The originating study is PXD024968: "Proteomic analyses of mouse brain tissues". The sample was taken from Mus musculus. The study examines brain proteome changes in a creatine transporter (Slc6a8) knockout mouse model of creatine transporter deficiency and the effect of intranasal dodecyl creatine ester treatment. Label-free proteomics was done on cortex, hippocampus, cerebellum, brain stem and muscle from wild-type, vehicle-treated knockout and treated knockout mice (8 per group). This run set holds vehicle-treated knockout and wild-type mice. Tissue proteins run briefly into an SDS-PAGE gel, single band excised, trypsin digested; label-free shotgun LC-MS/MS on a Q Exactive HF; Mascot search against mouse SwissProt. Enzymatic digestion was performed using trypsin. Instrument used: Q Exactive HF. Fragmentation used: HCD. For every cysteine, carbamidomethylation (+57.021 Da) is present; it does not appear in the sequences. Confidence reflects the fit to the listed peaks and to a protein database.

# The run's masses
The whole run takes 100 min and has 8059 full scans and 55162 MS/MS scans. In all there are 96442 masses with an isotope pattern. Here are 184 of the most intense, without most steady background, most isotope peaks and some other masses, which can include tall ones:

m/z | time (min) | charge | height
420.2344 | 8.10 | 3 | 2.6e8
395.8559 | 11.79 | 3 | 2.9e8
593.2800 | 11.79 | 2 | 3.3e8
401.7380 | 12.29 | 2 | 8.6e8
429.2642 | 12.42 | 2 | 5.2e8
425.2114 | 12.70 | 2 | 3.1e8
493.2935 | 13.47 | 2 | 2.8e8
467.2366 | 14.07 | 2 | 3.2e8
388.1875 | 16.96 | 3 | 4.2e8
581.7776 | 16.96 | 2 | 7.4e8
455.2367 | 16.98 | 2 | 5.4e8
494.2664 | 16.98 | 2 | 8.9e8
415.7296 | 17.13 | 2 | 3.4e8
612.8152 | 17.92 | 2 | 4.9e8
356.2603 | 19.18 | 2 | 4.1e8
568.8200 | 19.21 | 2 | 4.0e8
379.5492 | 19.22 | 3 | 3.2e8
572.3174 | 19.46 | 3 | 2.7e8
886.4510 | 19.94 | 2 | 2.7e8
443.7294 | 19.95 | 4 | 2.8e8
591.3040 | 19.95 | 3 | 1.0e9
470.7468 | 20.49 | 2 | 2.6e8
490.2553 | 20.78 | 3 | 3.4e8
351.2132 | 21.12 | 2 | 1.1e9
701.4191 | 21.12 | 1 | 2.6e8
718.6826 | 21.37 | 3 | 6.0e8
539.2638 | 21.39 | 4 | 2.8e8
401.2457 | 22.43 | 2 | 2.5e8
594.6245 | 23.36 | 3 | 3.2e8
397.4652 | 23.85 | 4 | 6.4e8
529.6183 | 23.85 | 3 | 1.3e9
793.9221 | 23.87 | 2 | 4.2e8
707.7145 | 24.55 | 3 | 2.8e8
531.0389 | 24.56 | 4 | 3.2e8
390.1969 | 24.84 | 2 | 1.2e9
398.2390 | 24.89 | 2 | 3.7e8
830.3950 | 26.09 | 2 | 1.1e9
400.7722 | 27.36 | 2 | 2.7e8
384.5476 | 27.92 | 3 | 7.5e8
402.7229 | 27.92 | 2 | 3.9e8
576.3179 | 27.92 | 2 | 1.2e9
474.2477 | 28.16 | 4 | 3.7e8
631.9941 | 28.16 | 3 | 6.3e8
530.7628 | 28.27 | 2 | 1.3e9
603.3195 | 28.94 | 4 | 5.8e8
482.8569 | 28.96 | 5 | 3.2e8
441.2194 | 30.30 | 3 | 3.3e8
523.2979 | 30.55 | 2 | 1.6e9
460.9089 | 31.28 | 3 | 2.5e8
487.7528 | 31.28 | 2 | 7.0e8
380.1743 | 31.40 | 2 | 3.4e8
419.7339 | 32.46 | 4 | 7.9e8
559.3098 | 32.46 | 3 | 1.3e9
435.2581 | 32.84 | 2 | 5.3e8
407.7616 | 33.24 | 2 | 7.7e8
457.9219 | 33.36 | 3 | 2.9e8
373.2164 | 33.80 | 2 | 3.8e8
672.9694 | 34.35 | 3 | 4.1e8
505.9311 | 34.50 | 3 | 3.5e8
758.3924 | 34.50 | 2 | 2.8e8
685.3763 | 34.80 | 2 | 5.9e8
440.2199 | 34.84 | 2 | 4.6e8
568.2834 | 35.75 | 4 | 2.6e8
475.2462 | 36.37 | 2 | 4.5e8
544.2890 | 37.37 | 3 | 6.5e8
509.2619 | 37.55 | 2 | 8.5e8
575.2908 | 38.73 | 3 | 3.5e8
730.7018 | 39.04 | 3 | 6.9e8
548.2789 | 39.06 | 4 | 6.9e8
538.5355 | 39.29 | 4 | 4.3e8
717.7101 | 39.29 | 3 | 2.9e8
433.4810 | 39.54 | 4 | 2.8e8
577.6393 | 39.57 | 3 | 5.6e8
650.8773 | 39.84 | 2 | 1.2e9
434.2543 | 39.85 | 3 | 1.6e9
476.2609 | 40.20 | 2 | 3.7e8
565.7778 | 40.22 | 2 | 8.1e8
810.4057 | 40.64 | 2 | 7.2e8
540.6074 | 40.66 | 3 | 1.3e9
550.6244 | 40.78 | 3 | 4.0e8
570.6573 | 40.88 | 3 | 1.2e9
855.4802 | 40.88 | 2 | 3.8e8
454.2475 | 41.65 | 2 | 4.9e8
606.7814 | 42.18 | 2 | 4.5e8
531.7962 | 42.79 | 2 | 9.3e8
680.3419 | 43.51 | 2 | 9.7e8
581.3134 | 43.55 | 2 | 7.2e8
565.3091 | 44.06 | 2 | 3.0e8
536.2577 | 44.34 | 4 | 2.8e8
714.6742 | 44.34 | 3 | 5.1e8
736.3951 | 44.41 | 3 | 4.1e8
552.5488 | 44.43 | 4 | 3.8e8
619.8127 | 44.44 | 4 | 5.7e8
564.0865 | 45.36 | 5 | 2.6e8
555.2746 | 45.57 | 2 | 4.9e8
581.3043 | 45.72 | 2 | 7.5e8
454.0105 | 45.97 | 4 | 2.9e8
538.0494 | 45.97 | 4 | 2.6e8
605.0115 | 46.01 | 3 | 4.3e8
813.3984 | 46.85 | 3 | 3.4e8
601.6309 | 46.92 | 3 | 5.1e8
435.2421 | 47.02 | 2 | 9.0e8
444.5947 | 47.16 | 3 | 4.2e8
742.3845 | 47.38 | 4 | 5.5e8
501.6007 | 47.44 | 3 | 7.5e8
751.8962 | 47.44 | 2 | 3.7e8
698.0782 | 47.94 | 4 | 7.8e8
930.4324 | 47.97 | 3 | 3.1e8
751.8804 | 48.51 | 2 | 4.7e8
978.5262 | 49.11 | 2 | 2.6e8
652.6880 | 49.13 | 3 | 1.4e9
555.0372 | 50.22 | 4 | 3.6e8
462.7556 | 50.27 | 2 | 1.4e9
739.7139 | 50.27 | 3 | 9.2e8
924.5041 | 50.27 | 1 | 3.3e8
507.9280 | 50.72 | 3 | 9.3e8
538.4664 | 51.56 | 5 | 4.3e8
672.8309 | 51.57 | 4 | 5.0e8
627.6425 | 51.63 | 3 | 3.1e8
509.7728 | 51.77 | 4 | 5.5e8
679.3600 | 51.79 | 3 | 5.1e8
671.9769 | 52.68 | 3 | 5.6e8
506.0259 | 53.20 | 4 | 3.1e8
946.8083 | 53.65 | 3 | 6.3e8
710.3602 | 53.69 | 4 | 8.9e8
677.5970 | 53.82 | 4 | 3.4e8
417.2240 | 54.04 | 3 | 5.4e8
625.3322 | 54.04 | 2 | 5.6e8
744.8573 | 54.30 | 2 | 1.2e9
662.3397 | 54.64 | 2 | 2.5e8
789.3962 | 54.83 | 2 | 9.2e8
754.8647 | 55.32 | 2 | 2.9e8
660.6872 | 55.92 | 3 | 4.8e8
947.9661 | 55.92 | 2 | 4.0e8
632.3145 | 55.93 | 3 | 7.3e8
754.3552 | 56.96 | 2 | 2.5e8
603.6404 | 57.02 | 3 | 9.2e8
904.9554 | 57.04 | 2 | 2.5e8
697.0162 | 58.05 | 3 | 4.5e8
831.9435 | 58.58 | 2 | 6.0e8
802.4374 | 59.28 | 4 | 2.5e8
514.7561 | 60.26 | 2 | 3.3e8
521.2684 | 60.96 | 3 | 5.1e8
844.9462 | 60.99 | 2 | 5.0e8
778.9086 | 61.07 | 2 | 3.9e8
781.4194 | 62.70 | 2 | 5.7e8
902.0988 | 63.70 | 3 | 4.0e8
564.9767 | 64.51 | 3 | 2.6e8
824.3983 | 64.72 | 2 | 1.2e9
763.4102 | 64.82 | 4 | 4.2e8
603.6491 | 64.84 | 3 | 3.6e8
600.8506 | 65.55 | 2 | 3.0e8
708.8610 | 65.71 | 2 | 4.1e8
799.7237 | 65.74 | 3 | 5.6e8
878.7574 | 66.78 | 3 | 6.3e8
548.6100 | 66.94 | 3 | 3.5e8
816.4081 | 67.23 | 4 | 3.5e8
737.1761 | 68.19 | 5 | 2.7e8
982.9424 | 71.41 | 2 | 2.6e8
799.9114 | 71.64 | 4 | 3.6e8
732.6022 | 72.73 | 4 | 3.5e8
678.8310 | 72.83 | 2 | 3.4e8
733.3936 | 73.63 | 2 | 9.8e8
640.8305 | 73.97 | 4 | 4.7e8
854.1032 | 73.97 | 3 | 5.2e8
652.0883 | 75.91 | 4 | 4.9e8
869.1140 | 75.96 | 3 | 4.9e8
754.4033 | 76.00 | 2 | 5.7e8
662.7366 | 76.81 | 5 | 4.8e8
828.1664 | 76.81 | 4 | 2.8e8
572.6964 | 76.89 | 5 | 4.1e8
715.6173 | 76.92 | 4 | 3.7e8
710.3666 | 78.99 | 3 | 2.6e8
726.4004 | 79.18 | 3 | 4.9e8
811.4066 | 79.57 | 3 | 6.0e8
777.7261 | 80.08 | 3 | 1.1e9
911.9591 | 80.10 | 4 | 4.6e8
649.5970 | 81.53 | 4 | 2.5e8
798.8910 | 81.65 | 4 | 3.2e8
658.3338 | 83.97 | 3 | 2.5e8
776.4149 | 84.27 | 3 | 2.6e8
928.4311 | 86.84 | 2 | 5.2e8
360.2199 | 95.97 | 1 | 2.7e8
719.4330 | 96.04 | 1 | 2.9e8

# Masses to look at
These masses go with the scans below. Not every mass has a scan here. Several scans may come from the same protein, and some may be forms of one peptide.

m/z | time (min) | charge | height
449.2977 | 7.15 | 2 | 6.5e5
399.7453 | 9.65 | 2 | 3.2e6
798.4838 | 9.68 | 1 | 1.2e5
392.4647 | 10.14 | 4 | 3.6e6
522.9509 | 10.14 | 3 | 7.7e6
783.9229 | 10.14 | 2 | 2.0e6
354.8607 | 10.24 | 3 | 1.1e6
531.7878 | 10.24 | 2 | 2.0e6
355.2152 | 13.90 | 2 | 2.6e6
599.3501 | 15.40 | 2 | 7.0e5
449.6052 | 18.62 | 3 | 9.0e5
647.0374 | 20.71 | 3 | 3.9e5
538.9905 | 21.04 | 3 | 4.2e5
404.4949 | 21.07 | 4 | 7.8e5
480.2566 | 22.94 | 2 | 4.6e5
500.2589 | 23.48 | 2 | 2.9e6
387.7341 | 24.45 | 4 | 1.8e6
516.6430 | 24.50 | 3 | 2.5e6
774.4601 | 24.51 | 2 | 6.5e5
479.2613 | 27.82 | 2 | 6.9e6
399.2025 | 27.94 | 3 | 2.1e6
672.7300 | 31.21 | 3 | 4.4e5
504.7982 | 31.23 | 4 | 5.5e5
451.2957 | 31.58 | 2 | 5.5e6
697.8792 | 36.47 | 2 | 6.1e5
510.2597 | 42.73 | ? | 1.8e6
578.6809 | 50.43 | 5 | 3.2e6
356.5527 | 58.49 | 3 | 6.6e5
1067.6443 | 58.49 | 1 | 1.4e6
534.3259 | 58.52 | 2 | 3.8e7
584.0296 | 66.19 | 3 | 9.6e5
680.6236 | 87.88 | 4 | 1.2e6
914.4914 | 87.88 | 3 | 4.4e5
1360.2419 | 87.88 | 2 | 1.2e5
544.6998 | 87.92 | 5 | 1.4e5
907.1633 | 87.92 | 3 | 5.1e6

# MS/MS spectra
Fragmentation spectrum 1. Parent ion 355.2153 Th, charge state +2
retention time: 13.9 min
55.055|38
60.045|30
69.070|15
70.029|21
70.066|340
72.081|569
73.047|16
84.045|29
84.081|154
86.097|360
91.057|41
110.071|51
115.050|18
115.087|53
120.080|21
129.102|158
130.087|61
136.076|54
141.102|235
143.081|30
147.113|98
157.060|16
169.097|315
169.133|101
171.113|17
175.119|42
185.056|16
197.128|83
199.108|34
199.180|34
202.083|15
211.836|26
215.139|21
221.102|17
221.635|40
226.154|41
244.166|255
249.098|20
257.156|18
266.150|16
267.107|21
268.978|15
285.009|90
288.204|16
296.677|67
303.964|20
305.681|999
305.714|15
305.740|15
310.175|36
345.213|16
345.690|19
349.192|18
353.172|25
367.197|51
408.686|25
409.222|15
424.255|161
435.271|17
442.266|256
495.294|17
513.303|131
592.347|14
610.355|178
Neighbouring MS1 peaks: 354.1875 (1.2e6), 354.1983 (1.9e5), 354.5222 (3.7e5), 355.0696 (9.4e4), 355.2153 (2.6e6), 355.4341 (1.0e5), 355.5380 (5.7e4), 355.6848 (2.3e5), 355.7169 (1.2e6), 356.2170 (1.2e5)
Possible sequences:
* VPAPTPK (very high)
Fragment matches: immonium P (70.066); immonium V (72.081); immonium K-NH3 (84.081); y1-H2O (129.102); y1-NH3 (130.087); int PA-CO (141.102); y1 (147.113); int PA (169.097); a2 (169.133); int PT-CO (171.113); b2 (197.128); int PT (199.108); y4++ (221.635); y2-H2O (226.154); y2 (244.166); y5++ (257.156); int PAP (266.150); y6-H2O++ (296.677); y6++ (305.681); y3 (345.213); int PAPT (367.197); y4-H2O (424.255); y4 (442.266); y5-H2O (495.294); y5 (513.303); y6-H2O (592.347); y6 (610.355)

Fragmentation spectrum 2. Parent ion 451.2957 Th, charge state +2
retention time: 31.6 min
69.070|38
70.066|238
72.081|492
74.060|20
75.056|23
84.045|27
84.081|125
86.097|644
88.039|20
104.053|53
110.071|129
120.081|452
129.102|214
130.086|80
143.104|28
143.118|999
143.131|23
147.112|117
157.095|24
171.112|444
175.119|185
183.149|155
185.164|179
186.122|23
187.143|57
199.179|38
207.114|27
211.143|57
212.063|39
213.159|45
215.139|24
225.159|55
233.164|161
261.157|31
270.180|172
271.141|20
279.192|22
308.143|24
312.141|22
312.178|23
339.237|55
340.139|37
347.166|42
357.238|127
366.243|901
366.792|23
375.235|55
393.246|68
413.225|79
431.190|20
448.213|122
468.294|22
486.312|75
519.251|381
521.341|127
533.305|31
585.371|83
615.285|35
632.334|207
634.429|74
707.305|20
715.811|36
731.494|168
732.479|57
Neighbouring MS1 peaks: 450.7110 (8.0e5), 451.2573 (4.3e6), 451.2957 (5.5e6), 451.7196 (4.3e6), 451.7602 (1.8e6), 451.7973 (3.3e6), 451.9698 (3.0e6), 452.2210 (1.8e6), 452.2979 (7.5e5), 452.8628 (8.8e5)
Possible sequences:
* AVPLKFVK (very high)
Fragment matches: immonium P (70.066); immonium V (72.081); immonium K-NH3 (84.081); immonium L/I (86.097); immonium F (120.081); y1-H2O (129.102); y1-NH3 (130.086); a2 (143.118); y1 (147.112); b2 (171.112); int PL-CO (183.149); int PL (211.143); int PLK (339.237); y6++ (366.243); y3-H2O (375.235); y3 (393.246); y4 (521.341); int PLKFV (585.371); y5 (634.429)

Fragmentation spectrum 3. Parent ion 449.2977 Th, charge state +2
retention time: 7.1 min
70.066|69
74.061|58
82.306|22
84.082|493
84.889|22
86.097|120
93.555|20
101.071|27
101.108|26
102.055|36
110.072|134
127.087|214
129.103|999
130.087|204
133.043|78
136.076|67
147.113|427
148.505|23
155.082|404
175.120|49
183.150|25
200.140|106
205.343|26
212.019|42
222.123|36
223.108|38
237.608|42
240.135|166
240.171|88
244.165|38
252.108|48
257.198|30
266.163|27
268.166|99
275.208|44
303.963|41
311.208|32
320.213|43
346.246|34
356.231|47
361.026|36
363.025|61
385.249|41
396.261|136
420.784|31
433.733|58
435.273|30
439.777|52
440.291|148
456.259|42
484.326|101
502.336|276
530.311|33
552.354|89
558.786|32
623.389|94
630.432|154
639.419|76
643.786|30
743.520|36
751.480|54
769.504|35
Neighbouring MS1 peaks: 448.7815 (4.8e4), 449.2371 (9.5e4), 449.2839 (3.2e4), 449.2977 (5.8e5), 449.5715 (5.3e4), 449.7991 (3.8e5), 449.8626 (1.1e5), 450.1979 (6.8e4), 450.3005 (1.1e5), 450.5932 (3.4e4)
Possible sequences:
* GPIKGVAKK (very high)
Fragment matches: immonium P (70.066); immonium K-NH3 (84.082); immonium L/I (86.097); immonium K (101.108); a2 (127.087); y1-H2O (129.103); y1-NH3 (130.087); y1 (147.113); b2 (155.082); int AK (200.140); a3 (240.171); y2-H2O (257.198); b3 (268.166); y2 (275.208); y3 (346.246); int KGVA (356.231); b4 (396.261); y8++ (420.784); b5-H2O (435.273); prec-H2O++ (440.291); y5 (502.336); b6 (552.354); b7 (623.389); y6 (630.432); y7 (743.520); b8 (751.480)

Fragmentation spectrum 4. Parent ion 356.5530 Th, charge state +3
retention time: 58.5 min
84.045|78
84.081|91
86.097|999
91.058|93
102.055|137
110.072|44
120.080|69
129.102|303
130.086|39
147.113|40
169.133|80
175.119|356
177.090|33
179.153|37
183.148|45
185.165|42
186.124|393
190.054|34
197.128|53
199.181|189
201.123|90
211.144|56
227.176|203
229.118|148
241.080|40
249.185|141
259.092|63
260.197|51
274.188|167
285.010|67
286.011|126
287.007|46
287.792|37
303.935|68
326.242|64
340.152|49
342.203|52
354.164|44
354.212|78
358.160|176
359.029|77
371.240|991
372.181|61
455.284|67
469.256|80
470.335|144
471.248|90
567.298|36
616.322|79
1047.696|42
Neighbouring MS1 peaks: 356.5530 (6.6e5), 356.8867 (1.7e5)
Possible sequences:
* LIVEELPVR (very high)
Fragment matches: immonium E-H2O (84.045); immonium L/I (86.097); immonium E (102.055); int PV-CO (169.133); y1 (175.119); int LP-CO (183.148); y3++ (186.124); int PV (197.128); a2 (199.181); int VE-CO (201.123); int LP (211.144); b2 (227.176); int VE (229.118); int EE-H2O (241.080); int EE (259.092); y2 (274.188); b3 (326.242); int VEE-H2O (340.152); int IVE (342.203); y3-NH3 (354.212); int VEE (358.160); y3 (371.240); b4 (455.284); int IVEE (471.248)

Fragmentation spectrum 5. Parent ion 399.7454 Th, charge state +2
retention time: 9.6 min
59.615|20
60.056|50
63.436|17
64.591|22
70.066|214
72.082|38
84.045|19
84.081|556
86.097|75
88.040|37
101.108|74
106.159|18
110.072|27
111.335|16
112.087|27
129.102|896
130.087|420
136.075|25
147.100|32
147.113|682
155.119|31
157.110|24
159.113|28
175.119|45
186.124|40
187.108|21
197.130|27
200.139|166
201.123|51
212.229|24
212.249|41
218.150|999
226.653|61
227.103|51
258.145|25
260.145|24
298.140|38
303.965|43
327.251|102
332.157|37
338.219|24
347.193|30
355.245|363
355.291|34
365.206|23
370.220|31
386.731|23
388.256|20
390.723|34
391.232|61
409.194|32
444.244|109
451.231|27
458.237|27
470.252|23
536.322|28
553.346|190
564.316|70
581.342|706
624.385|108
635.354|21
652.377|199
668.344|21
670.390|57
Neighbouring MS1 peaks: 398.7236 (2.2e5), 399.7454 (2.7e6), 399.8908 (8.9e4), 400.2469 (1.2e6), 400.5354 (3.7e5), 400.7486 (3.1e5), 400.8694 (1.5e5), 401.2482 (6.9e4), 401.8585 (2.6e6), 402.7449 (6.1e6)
Possible sequences:
* RVVPEAK (high)
Fragment matches: immonium P (70.066); immonium V (72.082); immonium E-H2O (84.045); immonium K-NH3 (84.081); immonium K (101.108); immonium R-NH3 (112.087); y1-H2O (129.102); y1-NH3 (130.087); y1 (147.113); int VP (197.130); y2-H2O (200.139); y2-NH3 (201.123); y2 (218.150); b4++ (226.653); int PE (227.103); int PEA (298.140); a3 (327.251); b3-NH3 (338.219); y3 (347.193); b3 (355.245); prec-NH3++ (391.232); y4 (444.244); a5 (553.346); b5-NH3 (564.316); b5 (581.342); a6 (624.385); b6-NH3 (635.354); b6 (652.377)

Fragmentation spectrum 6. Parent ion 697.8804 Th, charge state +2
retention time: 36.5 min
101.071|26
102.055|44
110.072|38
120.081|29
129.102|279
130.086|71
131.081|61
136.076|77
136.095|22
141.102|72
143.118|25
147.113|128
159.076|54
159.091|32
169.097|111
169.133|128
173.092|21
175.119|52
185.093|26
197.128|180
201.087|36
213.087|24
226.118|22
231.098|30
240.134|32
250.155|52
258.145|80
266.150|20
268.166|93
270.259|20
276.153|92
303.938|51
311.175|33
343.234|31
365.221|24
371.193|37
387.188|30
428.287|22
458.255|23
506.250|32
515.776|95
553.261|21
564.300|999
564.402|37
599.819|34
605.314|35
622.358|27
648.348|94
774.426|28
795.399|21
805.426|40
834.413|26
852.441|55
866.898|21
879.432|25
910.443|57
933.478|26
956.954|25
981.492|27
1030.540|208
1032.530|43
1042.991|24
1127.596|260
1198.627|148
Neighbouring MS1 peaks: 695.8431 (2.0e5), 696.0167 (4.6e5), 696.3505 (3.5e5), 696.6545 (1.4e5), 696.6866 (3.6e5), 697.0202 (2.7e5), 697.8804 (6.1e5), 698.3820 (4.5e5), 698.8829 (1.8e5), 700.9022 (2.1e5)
Possible sequences:
* VPAPPQTVVTEEK (very high)
Fragment matches: immonium Q (101.071); immonium E (102.055); y1-H2O (129.102); y1-NH3 (130.086); int PA-CO (141.102); y1 (147.113); int PA (169.097); a2 (169.133); b2 (197.128); int TE-H2O (213.087); int PQ (226.118); int TE (231.098); b3-H2O (250.155); y2-H2O (258.145); int PAP (266.150); b3 (268.166); y2 (276.153); b4 (365.221); y3-H2O (387.188); y4 (506.250); y9++ (515.776); y10++ (564.300); y11++ (599.819); y5 (605.314); int PPQTVV (622.358); y12++ (648.348); y7 (805.426); y8 (933.478); y9 (1030.540); y10 (1127.596); y11 (1198.627)

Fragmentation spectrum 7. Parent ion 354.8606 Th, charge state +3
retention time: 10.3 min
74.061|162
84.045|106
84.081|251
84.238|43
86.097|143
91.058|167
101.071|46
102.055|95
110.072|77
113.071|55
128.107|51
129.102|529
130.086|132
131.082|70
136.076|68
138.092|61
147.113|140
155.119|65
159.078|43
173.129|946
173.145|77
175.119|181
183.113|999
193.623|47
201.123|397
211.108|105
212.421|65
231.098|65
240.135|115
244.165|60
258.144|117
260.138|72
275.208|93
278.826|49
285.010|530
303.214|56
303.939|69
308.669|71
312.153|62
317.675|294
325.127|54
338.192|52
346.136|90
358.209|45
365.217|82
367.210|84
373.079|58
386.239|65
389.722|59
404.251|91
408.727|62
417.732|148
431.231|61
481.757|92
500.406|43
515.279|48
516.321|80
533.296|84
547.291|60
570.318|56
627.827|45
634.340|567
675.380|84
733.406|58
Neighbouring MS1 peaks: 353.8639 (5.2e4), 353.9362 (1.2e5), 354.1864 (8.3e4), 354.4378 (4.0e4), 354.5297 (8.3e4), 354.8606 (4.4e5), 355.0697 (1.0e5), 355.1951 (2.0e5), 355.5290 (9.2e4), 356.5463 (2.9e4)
Possible sequences:
* EVTVTEEKK (very high)
Fragment matches: y1++ (74.061); immonium E-H2O (84.045); immonium K-NH3 (84.081); a1 (102.055); y1-H2O (129.102); y1-NH3 (130.086); y1 (147.113); y3-H2O++ (193.623); a2 (201.123); b2-H2O (211.108); y4-H2O++ (258.144); y2 (275.208); y7+++ (278.826); y5-H2O++ (308.669); b3-H2O (312.153); y5++ (317.675); y6-H2O++ (358.209); y6++ (367.210); y3-H2O (386.239); y3 (404.251); y7-H2O++ (408.727); y7++ (417.732); y4-H2O (515.279); y4 (533.296); y5 (634.340); y6 (733.406)

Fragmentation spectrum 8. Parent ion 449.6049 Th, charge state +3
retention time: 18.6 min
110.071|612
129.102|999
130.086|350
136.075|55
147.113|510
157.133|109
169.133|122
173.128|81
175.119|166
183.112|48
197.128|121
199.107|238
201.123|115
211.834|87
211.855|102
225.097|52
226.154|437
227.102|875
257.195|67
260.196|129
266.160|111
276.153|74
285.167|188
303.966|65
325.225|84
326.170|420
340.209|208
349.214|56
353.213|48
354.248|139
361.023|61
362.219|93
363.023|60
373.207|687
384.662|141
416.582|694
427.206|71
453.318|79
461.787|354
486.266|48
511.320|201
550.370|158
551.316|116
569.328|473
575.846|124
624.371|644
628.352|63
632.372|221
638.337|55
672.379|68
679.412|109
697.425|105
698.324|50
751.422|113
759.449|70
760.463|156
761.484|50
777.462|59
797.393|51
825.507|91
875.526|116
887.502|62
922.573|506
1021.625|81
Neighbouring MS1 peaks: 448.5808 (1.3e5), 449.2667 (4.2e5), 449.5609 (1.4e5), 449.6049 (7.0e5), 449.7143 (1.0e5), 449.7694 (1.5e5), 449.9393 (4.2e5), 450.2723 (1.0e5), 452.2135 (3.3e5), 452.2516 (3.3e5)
Possible sequences:
* VPEVPKKPVPEK (very high)
Fragment matches: y1-H2O (129.102); y1-NH3 (130.086); y1 (147.113); a2 (169.133); b2 (197.128); int PE-CO (199.107); int PK (226.154); int PE (227.102); int KK (257.195); y2 (276.153); y5++ (285.167); b3 (326.170); y6-H2O++ (340.209); y6++ (349.214); int PKK (354.248); y3 (373.207); y11+++ (416.582); int VPKK (453.318); y8++ (461.787); y9++ (511.320); int PKKPV (550.370); y5-H2O (551.316); y5 (569.328); y10++ (575.846); y11++ (624.371); b6-H2O (632.372); y6-H2O (679.412); y6 (697.425); b7-H2O (760.463); y7 (825.507); b8 (875.526); y8 (922.573); y9 (1021.625)

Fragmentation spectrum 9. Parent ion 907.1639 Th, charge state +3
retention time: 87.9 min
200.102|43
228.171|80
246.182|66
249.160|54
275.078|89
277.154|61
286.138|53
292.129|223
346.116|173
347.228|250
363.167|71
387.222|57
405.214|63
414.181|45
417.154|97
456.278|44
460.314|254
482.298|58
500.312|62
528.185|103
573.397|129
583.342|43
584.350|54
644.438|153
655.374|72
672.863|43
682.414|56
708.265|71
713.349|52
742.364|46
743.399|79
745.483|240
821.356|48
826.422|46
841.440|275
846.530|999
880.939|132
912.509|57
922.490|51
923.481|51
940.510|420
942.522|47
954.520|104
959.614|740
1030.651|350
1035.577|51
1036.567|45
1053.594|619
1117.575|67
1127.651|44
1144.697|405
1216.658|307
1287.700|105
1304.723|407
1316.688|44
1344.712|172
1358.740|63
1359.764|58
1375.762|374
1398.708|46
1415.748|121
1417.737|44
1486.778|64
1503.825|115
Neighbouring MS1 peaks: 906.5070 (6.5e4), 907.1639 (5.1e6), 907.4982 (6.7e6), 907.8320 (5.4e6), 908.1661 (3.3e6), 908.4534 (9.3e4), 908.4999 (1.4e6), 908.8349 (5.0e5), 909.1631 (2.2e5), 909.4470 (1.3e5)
Possible sequences:
* VKLDQAGEVLYQACNAITTAILTVK (very high)
Fragment matches: int QA (200.102); b2 (228.171); y2 (246.182); int LY-CO (249.160); int LY (277.154); int GEV (286.138); int YQ (292.129); int ACN (346.116); y3 (347.228); int YQA (363.167); int AITT (387.222); int LYQ (405.214); int ACNA (417.154); b4 (456.278); y4 (460.314); y5 (573.397); y6 (644.438); b6 (655.374); b12++ (672.863); y14-H2O++ (743.399); y7 (745.483); b8 (841.440); y8 (846.530); b16++ (880.939); a9 (912.509); b9-H2O (922.490); b9-NH3 (923.481); b9 (940.510); y9 (959.614); y10 (1030.651); b10-H2O (1035.577); b10-NH3 (1036.567); b10 (1053.594); y11 (1144.697); b11 (1216.658); y12-NH3 (1287.700); y12 (1304.723); b12 (1344.712); y13-NH3 (1358.740); y13 (1375.762); b13 (1415.748); y14-NH3 (1486.778); y14 (1503.825)

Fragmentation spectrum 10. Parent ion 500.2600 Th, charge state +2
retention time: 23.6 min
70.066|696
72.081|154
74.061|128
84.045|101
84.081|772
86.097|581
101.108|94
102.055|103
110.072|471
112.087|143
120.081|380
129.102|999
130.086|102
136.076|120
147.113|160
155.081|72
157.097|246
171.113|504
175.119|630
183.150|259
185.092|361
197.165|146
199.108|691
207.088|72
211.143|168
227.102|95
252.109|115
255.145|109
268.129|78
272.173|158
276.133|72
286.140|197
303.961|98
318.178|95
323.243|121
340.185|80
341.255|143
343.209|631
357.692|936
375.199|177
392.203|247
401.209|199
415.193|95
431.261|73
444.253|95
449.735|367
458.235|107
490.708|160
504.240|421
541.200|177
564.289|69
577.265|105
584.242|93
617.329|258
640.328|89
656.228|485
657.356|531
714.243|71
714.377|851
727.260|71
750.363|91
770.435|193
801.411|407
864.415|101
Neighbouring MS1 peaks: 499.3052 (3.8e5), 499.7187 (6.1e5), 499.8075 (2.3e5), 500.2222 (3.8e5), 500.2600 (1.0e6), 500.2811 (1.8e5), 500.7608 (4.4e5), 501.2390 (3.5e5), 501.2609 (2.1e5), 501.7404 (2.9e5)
Possible sequences:
* TPSPIEAER (very high)
Fragment matches: immonium P (70.066); a1 (74.061); immonium E-H2O (84.045); immonium L/I (86.097); immonium E (102.055); immonium R-NH3 (112.087); int PS-CO (157.097); a2 (171.113); y1 (175.119); int PI-CO (183.150); int PS (185.092); b2 (199.108); int PI (211.143); b3-H2O (268.129); b3 (286.140); int PIE (340.185); y6++ (357.692); y3 (375.199); y7-H2O++ (392.203); y7++ (401.209); y8++ (449.735); y4 (504.240); y5 (617.329); y6 (714.377); y7 (801.411)

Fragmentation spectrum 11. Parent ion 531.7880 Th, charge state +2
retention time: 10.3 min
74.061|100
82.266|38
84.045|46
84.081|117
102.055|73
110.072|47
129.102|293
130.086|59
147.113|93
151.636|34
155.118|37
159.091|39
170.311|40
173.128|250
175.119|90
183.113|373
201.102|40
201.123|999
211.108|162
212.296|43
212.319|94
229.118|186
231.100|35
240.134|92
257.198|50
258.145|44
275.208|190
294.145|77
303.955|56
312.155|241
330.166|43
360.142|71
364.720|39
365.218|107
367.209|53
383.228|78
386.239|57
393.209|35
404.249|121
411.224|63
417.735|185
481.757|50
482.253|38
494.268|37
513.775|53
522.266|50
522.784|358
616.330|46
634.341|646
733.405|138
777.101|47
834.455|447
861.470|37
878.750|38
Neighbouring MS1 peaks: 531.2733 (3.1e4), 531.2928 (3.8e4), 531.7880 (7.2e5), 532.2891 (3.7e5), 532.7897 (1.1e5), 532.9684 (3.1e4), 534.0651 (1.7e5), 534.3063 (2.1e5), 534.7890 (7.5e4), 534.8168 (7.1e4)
Same neutral mass as scan 7, at another charge and at about the same time. Recurring here: scan 7's y1, y2, y3, y5, y6, y6++ and y7++.
Possible sequences:
* EVTVTEEKK (very high)
Fragment matches: immonium T (74.061); immonium E-H2O (84.045); immonium K-NH3 (84.081); a1 (102.055); y1-H2O (129.102); y1-NH3 (130.086); y1 (147.113); a2 (201.123); b2-H2O (211.108); b2 (229.118); int TE (231.100); y2-H2O (257.198); y4-H2O++ (258.145); y2 (275.208); b3-H2O (312.155); b3 (330.166); int TEE (360.142); y6++ (367.209); y3-H2O (386.239); y3 (404.249); b4-H2O (411.224); y7++ (417.735); prec-H2O++ (522.784); y5-H2O (616.330); y5 (634.341); y6 (733.405); y7 (834.455)

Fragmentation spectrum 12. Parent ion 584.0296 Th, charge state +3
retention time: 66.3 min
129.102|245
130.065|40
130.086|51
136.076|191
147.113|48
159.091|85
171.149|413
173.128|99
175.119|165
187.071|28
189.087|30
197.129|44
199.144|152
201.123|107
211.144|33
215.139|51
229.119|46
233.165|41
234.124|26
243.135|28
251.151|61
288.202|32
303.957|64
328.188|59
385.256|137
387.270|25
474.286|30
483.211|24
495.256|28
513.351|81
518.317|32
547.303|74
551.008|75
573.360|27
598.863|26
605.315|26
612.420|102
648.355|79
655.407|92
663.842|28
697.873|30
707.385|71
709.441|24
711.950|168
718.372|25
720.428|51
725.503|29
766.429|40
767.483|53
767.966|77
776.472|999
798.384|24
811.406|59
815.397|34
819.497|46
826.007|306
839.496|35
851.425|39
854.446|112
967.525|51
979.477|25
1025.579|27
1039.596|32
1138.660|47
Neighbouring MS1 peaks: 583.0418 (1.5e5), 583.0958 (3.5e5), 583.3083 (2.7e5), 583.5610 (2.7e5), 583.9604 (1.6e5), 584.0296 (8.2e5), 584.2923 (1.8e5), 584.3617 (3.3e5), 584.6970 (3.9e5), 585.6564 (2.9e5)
Possible sequences:
* VVEIIREWLVKPIR (very high)
Fragment matches: immonium W (159.091); a2 (171.149); y1 (175.119); b2 (199.144); int VE-CO (201.123); int PI (211.144); int EI-CO (215.139); int VE (229.119); int EI (243.135); y2 (288.202); b3 (328.188); y3 (385.256); y4 (513.351); y13+++ (551.008); y9++ (598.863); y5 (612.420); y10++ (655.407); y11++ (711.950); y6 (725.503); y12-NH3++ (767.966); y12++ (776.472); y13++ (826.007); b7 (839.496); b8 (1025.579); b9 (1138.660)

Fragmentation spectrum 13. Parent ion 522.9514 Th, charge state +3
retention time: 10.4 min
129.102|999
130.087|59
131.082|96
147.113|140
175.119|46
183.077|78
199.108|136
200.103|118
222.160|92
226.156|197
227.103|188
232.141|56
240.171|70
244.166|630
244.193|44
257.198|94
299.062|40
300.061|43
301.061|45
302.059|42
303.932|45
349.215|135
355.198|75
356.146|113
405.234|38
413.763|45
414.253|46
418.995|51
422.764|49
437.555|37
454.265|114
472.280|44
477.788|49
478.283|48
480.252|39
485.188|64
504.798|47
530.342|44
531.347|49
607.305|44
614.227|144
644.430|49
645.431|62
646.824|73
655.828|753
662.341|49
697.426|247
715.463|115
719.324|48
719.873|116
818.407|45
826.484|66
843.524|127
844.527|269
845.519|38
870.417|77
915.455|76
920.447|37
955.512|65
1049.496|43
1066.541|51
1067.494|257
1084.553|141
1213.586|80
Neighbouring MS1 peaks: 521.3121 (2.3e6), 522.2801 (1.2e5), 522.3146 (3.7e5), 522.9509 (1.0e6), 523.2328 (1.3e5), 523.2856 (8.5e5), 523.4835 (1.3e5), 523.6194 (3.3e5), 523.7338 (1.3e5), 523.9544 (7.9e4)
Possible sequences:
* KKPEEEEPKVEPK (very high)
Fragment matches: b2++ (129.102); y1-NH3 (130.087); y1 (147.113); int PE-CO (199.108); y2-H2O (226.156); int PE (227.103); b2-NH3 (240.171); y2 (244.166); b2 (257.198); y6++ (349.215); y3-H2O (355.198); int PEE (356.146); y11+++ (437.555); y4-H2O (454.265); y4 (472.280); y12+++ (480.252); int PEEE (485.188); y10++ (607.305); int PEEEE (614.227); y11-H2O++ (646.824); y11++ (655.828); b11++ (662.341); y6 (697.426); y12++ (719.873); b7 (870.417); y8 (955.512); y9-H2O (1066.541); y9 (1084.553); y10 (1213.586)

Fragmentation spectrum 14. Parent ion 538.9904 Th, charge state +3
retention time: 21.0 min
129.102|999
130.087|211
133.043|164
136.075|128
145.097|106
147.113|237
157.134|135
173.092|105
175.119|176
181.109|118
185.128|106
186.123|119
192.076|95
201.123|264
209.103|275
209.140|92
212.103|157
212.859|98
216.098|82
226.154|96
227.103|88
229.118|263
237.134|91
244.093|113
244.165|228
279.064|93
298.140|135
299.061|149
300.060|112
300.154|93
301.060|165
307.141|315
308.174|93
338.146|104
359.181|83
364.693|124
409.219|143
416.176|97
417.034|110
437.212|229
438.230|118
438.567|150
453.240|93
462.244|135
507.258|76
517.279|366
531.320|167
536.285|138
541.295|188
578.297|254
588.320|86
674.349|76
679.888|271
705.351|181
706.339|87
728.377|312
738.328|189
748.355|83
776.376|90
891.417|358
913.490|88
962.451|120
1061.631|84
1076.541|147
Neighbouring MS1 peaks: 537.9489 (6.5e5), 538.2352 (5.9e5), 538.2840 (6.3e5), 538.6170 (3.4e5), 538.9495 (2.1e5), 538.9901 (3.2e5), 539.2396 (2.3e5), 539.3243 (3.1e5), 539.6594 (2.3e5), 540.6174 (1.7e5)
Possible sequences:
* KKPEAPPVKVPEAPK (high)
Fragment matches: b2++ (129.102); y1-NH3 (130.087); y1 (147.113); y2-H2O (226.154); y2 (244.165); int PEA (298.140); y10++ (531.320); y5 (541.295); y13++ (679.888); y10 (1061.631)
Another precursor seems to contribute: VEAHVYGKPNPICK (3+, m/z 537.95): b2 (229.118); b3 (300.154); y2 (307.141); b4 (437.212); y4 (517.279); b5 (536.285); y6 (728.377); y8 (913.490)

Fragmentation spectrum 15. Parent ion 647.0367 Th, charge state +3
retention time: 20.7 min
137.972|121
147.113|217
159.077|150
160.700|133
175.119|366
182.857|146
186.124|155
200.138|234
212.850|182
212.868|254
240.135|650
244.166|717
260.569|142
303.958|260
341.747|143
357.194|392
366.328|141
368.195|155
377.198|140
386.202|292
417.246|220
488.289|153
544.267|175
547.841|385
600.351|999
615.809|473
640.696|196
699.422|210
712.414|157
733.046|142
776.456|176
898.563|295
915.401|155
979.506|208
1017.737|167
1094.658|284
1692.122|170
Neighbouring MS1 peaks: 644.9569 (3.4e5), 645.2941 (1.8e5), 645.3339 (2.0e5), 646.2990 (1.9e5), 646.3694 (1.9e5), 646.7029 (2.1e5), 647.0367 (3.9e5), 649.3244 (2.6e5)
Possible sequences:
* EKQQVTEPVAKVPMKPK with an M+2 precursor (very high)
Fragment matches: y1 (147.113); int AK (200.138); b2-H2O (240.135); y2 (244.166); int PMK (357.194); b3-H2O (368.195); b3 (386.202); y10++ (547.841); y5 (600.351); prec-NH3+++ (640.696); y6 (699.422); y13++ (712.414); y14++ (776.456); y8 (898.563); y10 (1094.658)

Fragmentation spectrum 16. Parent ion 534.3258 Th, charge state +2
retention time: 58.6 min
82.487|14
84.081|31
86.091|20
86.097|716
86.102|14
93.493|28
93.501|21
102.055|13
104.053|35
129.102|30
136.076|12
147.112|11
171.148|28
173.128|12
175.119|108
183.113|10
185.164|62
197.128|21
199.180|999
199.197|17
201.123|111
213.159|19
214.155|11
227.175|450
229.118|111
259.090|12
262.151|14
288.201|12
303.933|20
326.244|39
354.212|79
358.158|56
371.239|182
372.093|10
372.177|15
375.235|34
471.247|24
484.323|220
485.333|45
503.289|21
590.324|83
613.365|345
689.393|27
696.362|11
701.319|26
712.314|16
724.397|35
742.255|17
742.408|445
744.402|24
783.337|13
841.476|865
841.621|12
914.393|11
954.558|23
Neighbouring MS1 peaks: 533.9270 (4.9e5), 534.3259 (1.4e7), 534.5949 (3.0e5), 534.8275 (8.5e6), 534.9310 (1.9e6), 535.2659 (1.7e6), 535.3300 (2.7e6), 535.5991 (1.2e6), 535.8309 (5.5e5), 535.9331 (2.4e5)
Same neutral mass as scan 4, at another charge and at about the same time. Recurring here: that scan's b2, b3, y1 and y3.
Possible sequences:
* LIVEELPVR (very high)
Fragment matches: immonium L/I (86.097); immonium E (102.055); y1 (175.119); int IV-CO (185.164); int PV (197.128); a2 (199.180); int VE-CO (201.123); int IV (213.159); b2 (227.175); int VE (229.118); int EE (259.090); b3 (326.244); y3-NH3 (354.212); int VEE (358.158); y3 (371.239); int EEL (372.177); int IVEE (471.247); y4 (484.323); y5 (613.365); y6-H2O (724.397); y6 (742.408); y7 (841.476); y8 (954.558)

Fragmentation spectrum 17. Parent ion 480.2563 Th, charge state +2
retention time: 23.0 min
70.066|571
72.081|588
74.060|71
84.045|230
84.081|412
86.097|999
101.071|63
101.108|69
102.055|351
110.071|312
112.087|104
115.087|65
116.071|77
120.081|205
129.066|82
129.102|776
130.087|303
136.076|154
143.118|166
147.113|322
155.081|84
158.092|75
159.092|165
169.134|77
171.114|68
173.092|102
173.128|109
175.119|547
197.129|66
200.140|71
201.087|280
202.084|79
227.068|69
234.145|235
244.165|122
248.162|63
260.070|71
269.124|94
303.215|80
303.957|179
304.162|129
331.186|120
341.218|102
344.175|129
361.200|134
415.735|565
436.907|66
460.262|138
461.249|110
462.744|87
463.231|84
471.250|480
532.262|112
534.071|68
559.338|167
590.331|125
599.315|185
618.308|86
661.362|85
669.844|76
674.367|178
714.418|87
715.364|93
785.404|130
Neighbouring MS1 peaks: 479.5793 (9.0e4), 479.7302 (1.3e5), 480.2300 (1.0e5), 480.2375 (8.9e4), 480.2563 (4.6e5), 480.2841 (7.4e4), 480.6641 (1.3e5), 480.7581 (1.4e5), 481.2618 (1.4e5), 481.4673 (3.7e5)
Possible sequences:
* ERDVVWR (very high)
Fragment matches: immonium V (72.081); immonium E-H2O (84.045); a1 (102.055); immonium R-NH3 (112.087); y1-NH3 (158.092); immonium W (159.092); y1 (175.119); b2-NH3 (269.124); y2-NH3 (344.175); y2 (361.200); y6++ (415.735); y3 (460.262); prec-H2O++ (471.250); y4 (559.338); b5 (599.315); y5 (674.367); b6 (785.404)

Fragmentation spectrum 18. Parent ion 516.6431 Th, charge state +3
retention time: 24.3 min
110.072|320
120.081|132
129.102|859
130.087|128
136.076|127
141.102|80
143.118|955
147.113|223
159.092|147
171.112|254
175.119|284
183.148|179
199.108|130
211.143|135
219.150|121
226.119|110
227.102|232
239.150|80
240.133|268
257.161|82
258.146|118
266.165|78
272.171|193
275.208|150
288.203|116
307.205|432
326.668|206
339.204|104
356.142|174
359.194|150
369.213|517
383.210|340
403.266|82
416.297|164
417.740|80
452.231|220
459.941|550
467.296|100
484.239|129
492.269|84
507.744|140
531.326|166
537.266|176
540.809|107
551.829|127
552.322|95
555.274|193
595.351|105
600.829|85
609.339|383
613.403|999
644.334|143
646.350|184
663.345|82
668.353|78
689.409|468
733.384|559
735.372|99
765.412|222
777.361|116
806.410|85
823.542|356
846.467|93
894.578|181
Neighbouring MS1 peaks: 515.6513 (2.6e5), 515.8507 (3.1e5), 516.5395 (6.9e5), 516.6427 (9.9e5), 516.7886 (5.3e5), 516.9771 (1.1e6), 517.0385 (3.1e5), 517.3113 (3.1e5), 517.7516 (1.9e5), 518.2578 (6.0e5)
Possible sequences:
* AVPEEKAPLPIQKK (very high)
Fragment matches: y1-H2O (129.102); y1-NH3 (130.087); a2 (143.118); y1 (147.113); b2 (171.112); y2 (275.208); y5++ (307.205); int PIQ (339.204); y3 (403.266); y12+++ (459.941); int PIQK (467.296); int PEEK (484.239); int PEEKA (555.274); y5 (613.403); y12++ (689.409); y7 (823.542); y8 (894.578)

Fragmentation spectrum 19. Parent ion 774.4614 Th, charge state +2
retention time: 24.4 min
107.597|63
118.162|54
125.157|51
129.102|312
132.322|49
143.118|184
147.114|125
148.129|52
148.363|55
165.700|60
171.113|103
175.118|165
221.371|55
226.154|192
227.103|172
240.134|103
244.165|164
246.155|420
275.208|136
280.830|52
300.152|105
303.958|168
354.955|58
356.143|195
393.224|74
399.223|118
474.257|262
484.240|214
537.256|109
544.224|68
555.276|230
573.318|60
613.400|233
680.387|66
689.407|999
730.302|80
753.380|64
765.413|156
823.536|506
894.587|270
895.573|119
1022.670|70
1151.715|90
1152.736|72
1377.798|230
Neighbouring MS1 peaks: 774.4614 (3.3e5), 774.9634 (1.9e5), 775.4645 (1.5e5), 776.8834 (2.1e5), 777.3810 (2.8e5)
Same neutral mass as scan 18, at another charge and at about the same time. Shared peaks include scan 18's b2, y1, y2, y5, y7, y8 and y12++.
Possible sequences:
* AVPEEKAPLPIQKK (very high)
Fragment matches: y1-H2O (129.102); a2 (143.118); y1 (147.114); b2 (171.113); int PE (227.103); y2 (275.208); int PEE (356.143); int PEEK (484.240); int PEEKA (555.276); y5 (613.400); y12++ (689.407); y7 (823.536); y8 (894.587); y9 (1022.670); y10 (1151.715); y12 (1377.798)

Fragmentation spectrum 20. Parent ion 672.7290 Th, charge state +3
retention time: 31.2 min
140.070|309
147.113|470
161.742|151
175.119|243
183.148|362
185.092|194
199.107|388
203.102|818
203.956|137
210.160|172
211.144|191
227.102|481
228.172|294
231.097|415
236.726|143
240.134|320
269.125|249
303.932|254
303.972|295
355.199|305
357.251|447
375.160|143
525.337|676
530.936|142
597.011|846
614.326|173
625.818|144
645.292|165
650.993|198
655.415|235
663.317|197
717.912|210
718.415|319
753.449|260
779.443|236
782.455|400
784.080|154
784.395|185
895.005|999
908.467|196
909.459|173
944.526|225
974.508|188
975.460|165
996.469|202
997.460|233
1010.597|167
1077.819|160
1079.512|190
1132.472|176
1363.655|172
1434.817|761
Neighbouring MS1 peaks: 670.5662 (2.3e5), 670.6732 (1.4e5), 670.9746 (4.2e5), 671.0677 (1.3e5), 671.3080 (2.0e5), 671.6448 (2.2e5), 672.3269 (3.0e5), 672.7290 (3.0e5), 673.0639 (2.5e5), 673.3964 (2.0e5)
Possible sequences:
* KVPEKPEVVEKVEPAPLK (high)
Fragment matches: y1 (147.113); b2-H2O (210.160); b2-NH3 (211.144); b2 (228.172); int PEK (355.199); y3 (357.251); y5 (525.337); y16+++ (597.011); y13++ (717.912); y13++ isotope (718.415); y7 (753.449); y16++ (895.005); y17++ (944.526); y9 (1010.597); y13 (1434.817)

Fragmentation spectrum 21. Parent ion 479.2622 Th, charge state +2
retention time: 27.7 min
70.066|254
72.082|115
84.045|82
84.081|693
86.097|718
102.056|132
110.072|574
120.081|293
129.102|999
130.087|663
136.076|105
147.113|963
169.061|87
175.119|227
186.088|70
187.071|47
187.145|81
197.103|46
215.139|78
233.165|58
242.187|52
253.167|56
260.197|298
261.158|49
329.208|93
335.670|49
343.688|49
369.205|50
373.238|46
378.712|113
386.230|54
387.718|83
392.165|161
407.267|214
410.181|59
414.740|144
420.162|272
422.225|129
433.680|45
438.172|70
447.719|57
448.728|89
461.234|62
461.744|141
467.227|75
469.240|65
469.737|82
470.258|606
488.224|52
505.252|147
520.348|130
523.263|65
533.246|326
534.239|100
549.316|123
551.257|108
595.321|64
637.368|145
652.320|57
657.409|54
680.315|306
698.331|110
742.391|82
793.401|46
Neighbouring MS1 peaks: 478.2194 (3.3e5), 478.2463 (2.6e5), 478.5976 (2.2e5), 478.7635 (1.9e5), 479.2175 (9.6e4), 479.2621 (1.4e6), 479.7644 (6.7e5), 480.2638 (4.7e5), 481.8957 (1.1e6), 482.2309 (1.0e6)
Possible sequences:
* EGNHLFLK (very high)
Fragment matches: immonium E-H2O (84.045); immonium K-NH3 (84.081); immonium L/I (86.097); a1 (102.056); immonium H (110.072); immonium F (120.081); y1-H2O (129.102); y1-NH3 (130.087); y1 (147.113); b2-H2O (169.061); b2 (187.071); int LF-CO (233.165); y2-H2O (242.187); y2 (260.197); int LF (261.158); y5++ (329.208); y6++ (386.230); y3 (407.267); a4 (410.181); y7++ (414.740); b4-H2O (420.162); b4 (438.172); prec-H2O++ (470.258); y4 (520.348); a5 (523.263); b5-H2O (533.246); b5-NH3 (534.239); b5 (551.257); y5 (657.409); b6-H2O (680.315); b6 (698.331); b7-H2O (793.401)

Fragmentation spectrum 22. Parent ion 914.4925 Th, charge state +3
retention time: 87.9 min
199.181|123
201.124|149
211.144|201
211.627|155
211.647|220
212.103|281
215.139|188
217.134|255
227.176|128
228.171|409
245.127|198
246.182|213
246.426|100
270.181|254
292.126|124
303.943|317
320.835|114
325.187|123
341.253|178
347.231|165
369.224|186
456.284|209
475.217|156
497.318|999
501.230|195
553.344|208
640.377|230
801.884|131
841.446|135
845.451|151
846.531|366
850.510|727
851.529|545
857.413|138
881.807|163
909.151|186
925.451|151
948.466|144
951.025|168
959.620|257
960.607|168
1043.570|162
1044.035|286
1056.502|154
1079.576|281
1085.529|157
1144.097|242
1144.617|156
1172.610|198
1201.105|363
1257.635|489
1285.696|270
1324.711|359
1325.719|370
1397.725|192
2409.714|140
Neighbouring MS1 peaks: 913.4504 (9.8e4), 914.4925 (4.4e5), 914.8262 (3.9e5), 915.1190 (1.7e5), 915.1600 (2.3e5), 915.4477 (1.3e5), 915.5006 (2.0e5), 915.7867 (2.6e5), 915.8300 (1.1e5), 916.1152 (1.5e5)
Possible sequences: no peptide assigned

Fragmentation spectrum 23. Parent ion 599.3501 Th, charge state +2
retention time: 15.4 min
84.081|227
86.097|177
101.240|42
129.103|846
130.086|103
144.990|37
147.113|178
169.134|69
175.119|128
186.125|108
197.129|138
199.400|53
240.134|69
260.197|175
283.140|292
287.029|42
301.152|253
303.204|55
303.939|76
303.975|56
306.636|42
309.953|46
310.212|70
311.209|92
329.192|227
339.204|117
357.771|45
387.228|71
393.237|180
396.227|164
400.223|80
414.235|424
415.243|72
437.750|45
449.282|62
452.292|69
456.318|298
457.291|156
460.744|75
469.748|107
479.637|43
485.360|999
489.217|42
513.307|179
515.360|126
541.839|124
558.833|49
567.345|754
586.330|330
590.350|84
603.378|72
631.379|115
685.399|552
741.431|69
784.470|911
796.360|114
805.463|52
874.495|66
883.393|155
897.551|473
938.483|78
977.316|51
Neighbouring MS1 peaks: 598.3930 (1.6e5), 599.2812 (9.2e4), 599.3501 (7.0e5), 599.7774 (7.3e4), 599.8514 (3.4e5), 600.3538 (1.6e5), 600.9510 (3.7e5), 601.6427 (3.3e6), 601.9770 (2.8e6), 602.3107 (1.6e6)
Possible sequences:
* DGKIVVEKPGR (very high)
Fragment matches: immonium K-NH3 (84.081); immonium L/I (86.097); y1 (175.119); int GK (186.125); b3-H2O (283.140); b3 (301.152); y3 (329.192); b4-H2O (396.227); b4 (414.235); y8++ (449.282); y4 (457.291); b5 (513.307); y10++ (541.839); y5 (586.330); prec-H2O++ (590.350); y6 (685.399); y7 (784.470); y8 (897.551)

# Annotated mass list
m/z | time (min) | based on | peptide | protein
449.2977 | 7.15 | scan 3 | GPIKGVAKK | Ttn
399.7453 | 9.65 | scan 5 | RVVPEAK | Ttn
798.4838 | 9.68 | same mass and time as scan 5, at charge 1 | RVVPEAK | Ttn
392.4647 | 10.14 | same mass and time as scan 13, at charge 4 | KKPEEEEPKVEPK | Ttn
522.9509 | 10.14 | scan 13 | KKPEEEEPKVEPK | Ttn
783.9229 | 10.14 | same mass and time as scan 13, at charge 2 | KKPEEEEPKVEPK | Ttn
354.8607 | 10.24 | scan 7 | EVTVTEEKK | Ttn
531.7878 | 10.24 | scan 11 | EVTVTEEKK | Ttn
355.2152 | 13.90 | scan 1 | VPAPTPK | Ttn
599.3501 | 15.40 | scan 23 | DGKIVVEKPGR | Ttn
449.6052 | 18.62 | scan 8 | VPEVPKKPVPEK | Ttn
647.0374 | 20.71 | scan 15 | EKQQVTEPVAKVPMKPK with an M+2 precursor | Ttn
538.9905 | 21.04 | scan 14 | KKPEAPPVKVPEAPK | Ttn
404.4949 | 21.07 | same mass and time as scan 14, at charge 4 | KKPEAPPVKVPEAPK | Ttn
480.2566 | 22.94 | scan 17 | ERDVVWR | Ttn
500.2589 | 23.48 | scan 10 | TPSPIEAER | Ttn
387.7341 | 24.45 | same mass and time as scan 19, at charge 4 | AVPEEKAPLPIQKK | Ttn
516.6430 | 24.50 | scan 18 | AVPEEKAPLPIQKK | Ttn
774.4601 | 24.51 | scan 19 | AVPEEKAPLPIQKK | Ttn
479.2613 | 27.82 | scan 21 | EGNHLFLK | Ttn
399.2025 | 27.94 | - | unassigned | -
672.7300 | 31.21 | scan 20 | KVPEKPEVVEKVEPAPLK | Ttn
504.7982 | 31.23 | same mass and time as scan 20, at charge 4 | KVPEKPEVVEKVEPAPLK | Ttn
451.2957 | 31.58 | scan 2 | AVPLKFVK | Ttn
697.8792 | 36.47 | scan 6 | VPAPPQTVVTEEK | Ttn
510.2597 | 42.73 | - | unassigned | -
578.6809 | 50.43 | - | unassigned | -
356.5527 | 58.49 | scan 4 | LIVEELPVR | Ttn
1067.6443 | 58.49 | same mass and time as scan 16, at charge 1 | LIVEELPVR | Ttn
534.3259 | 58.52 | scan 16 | LIVEELPVR | Ttn
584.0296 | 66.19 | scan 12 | VVEIIREWLVKPIR | Ttn
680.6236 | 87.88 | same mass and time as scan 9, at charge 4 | VKLDQAGEVLYQACNAITTAILTVK | Ttn
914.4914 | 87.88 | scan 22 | unassigned | -
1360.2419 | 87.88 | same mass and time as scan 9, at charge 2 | VKLDQAGEVLYQACNAITTAILTVK | Ttn
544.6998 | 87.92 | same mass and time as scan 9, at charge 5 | VKLDQAGEVLYQACNAITTAILTVK | Ttn
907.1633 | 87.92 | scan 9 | VKLDQAGEVLYQACNAITTAILTVK | Ttn

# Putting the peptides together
- Scans 1, 2, 3, 4, 5, 6, 7, 8, 9, 10, 11, 12, 13, 14, 15, 16, 17, 18, 19, 20, 21 and 23: 19 peptides of Titin (Ttn, A2ASS6). These scans cover residues 10592-10600, 10691-10704, 10732-10755, 10936-10947, 10949-10955, 11510-11522, 11806-11820, 12698-12715, 12746-12758, 12860-12877, 12901-12908, 12994-13002, 13028-13034, 13036-13046, 13089-13102, 13147-13154 and 13247-13271 of its 35213 residues.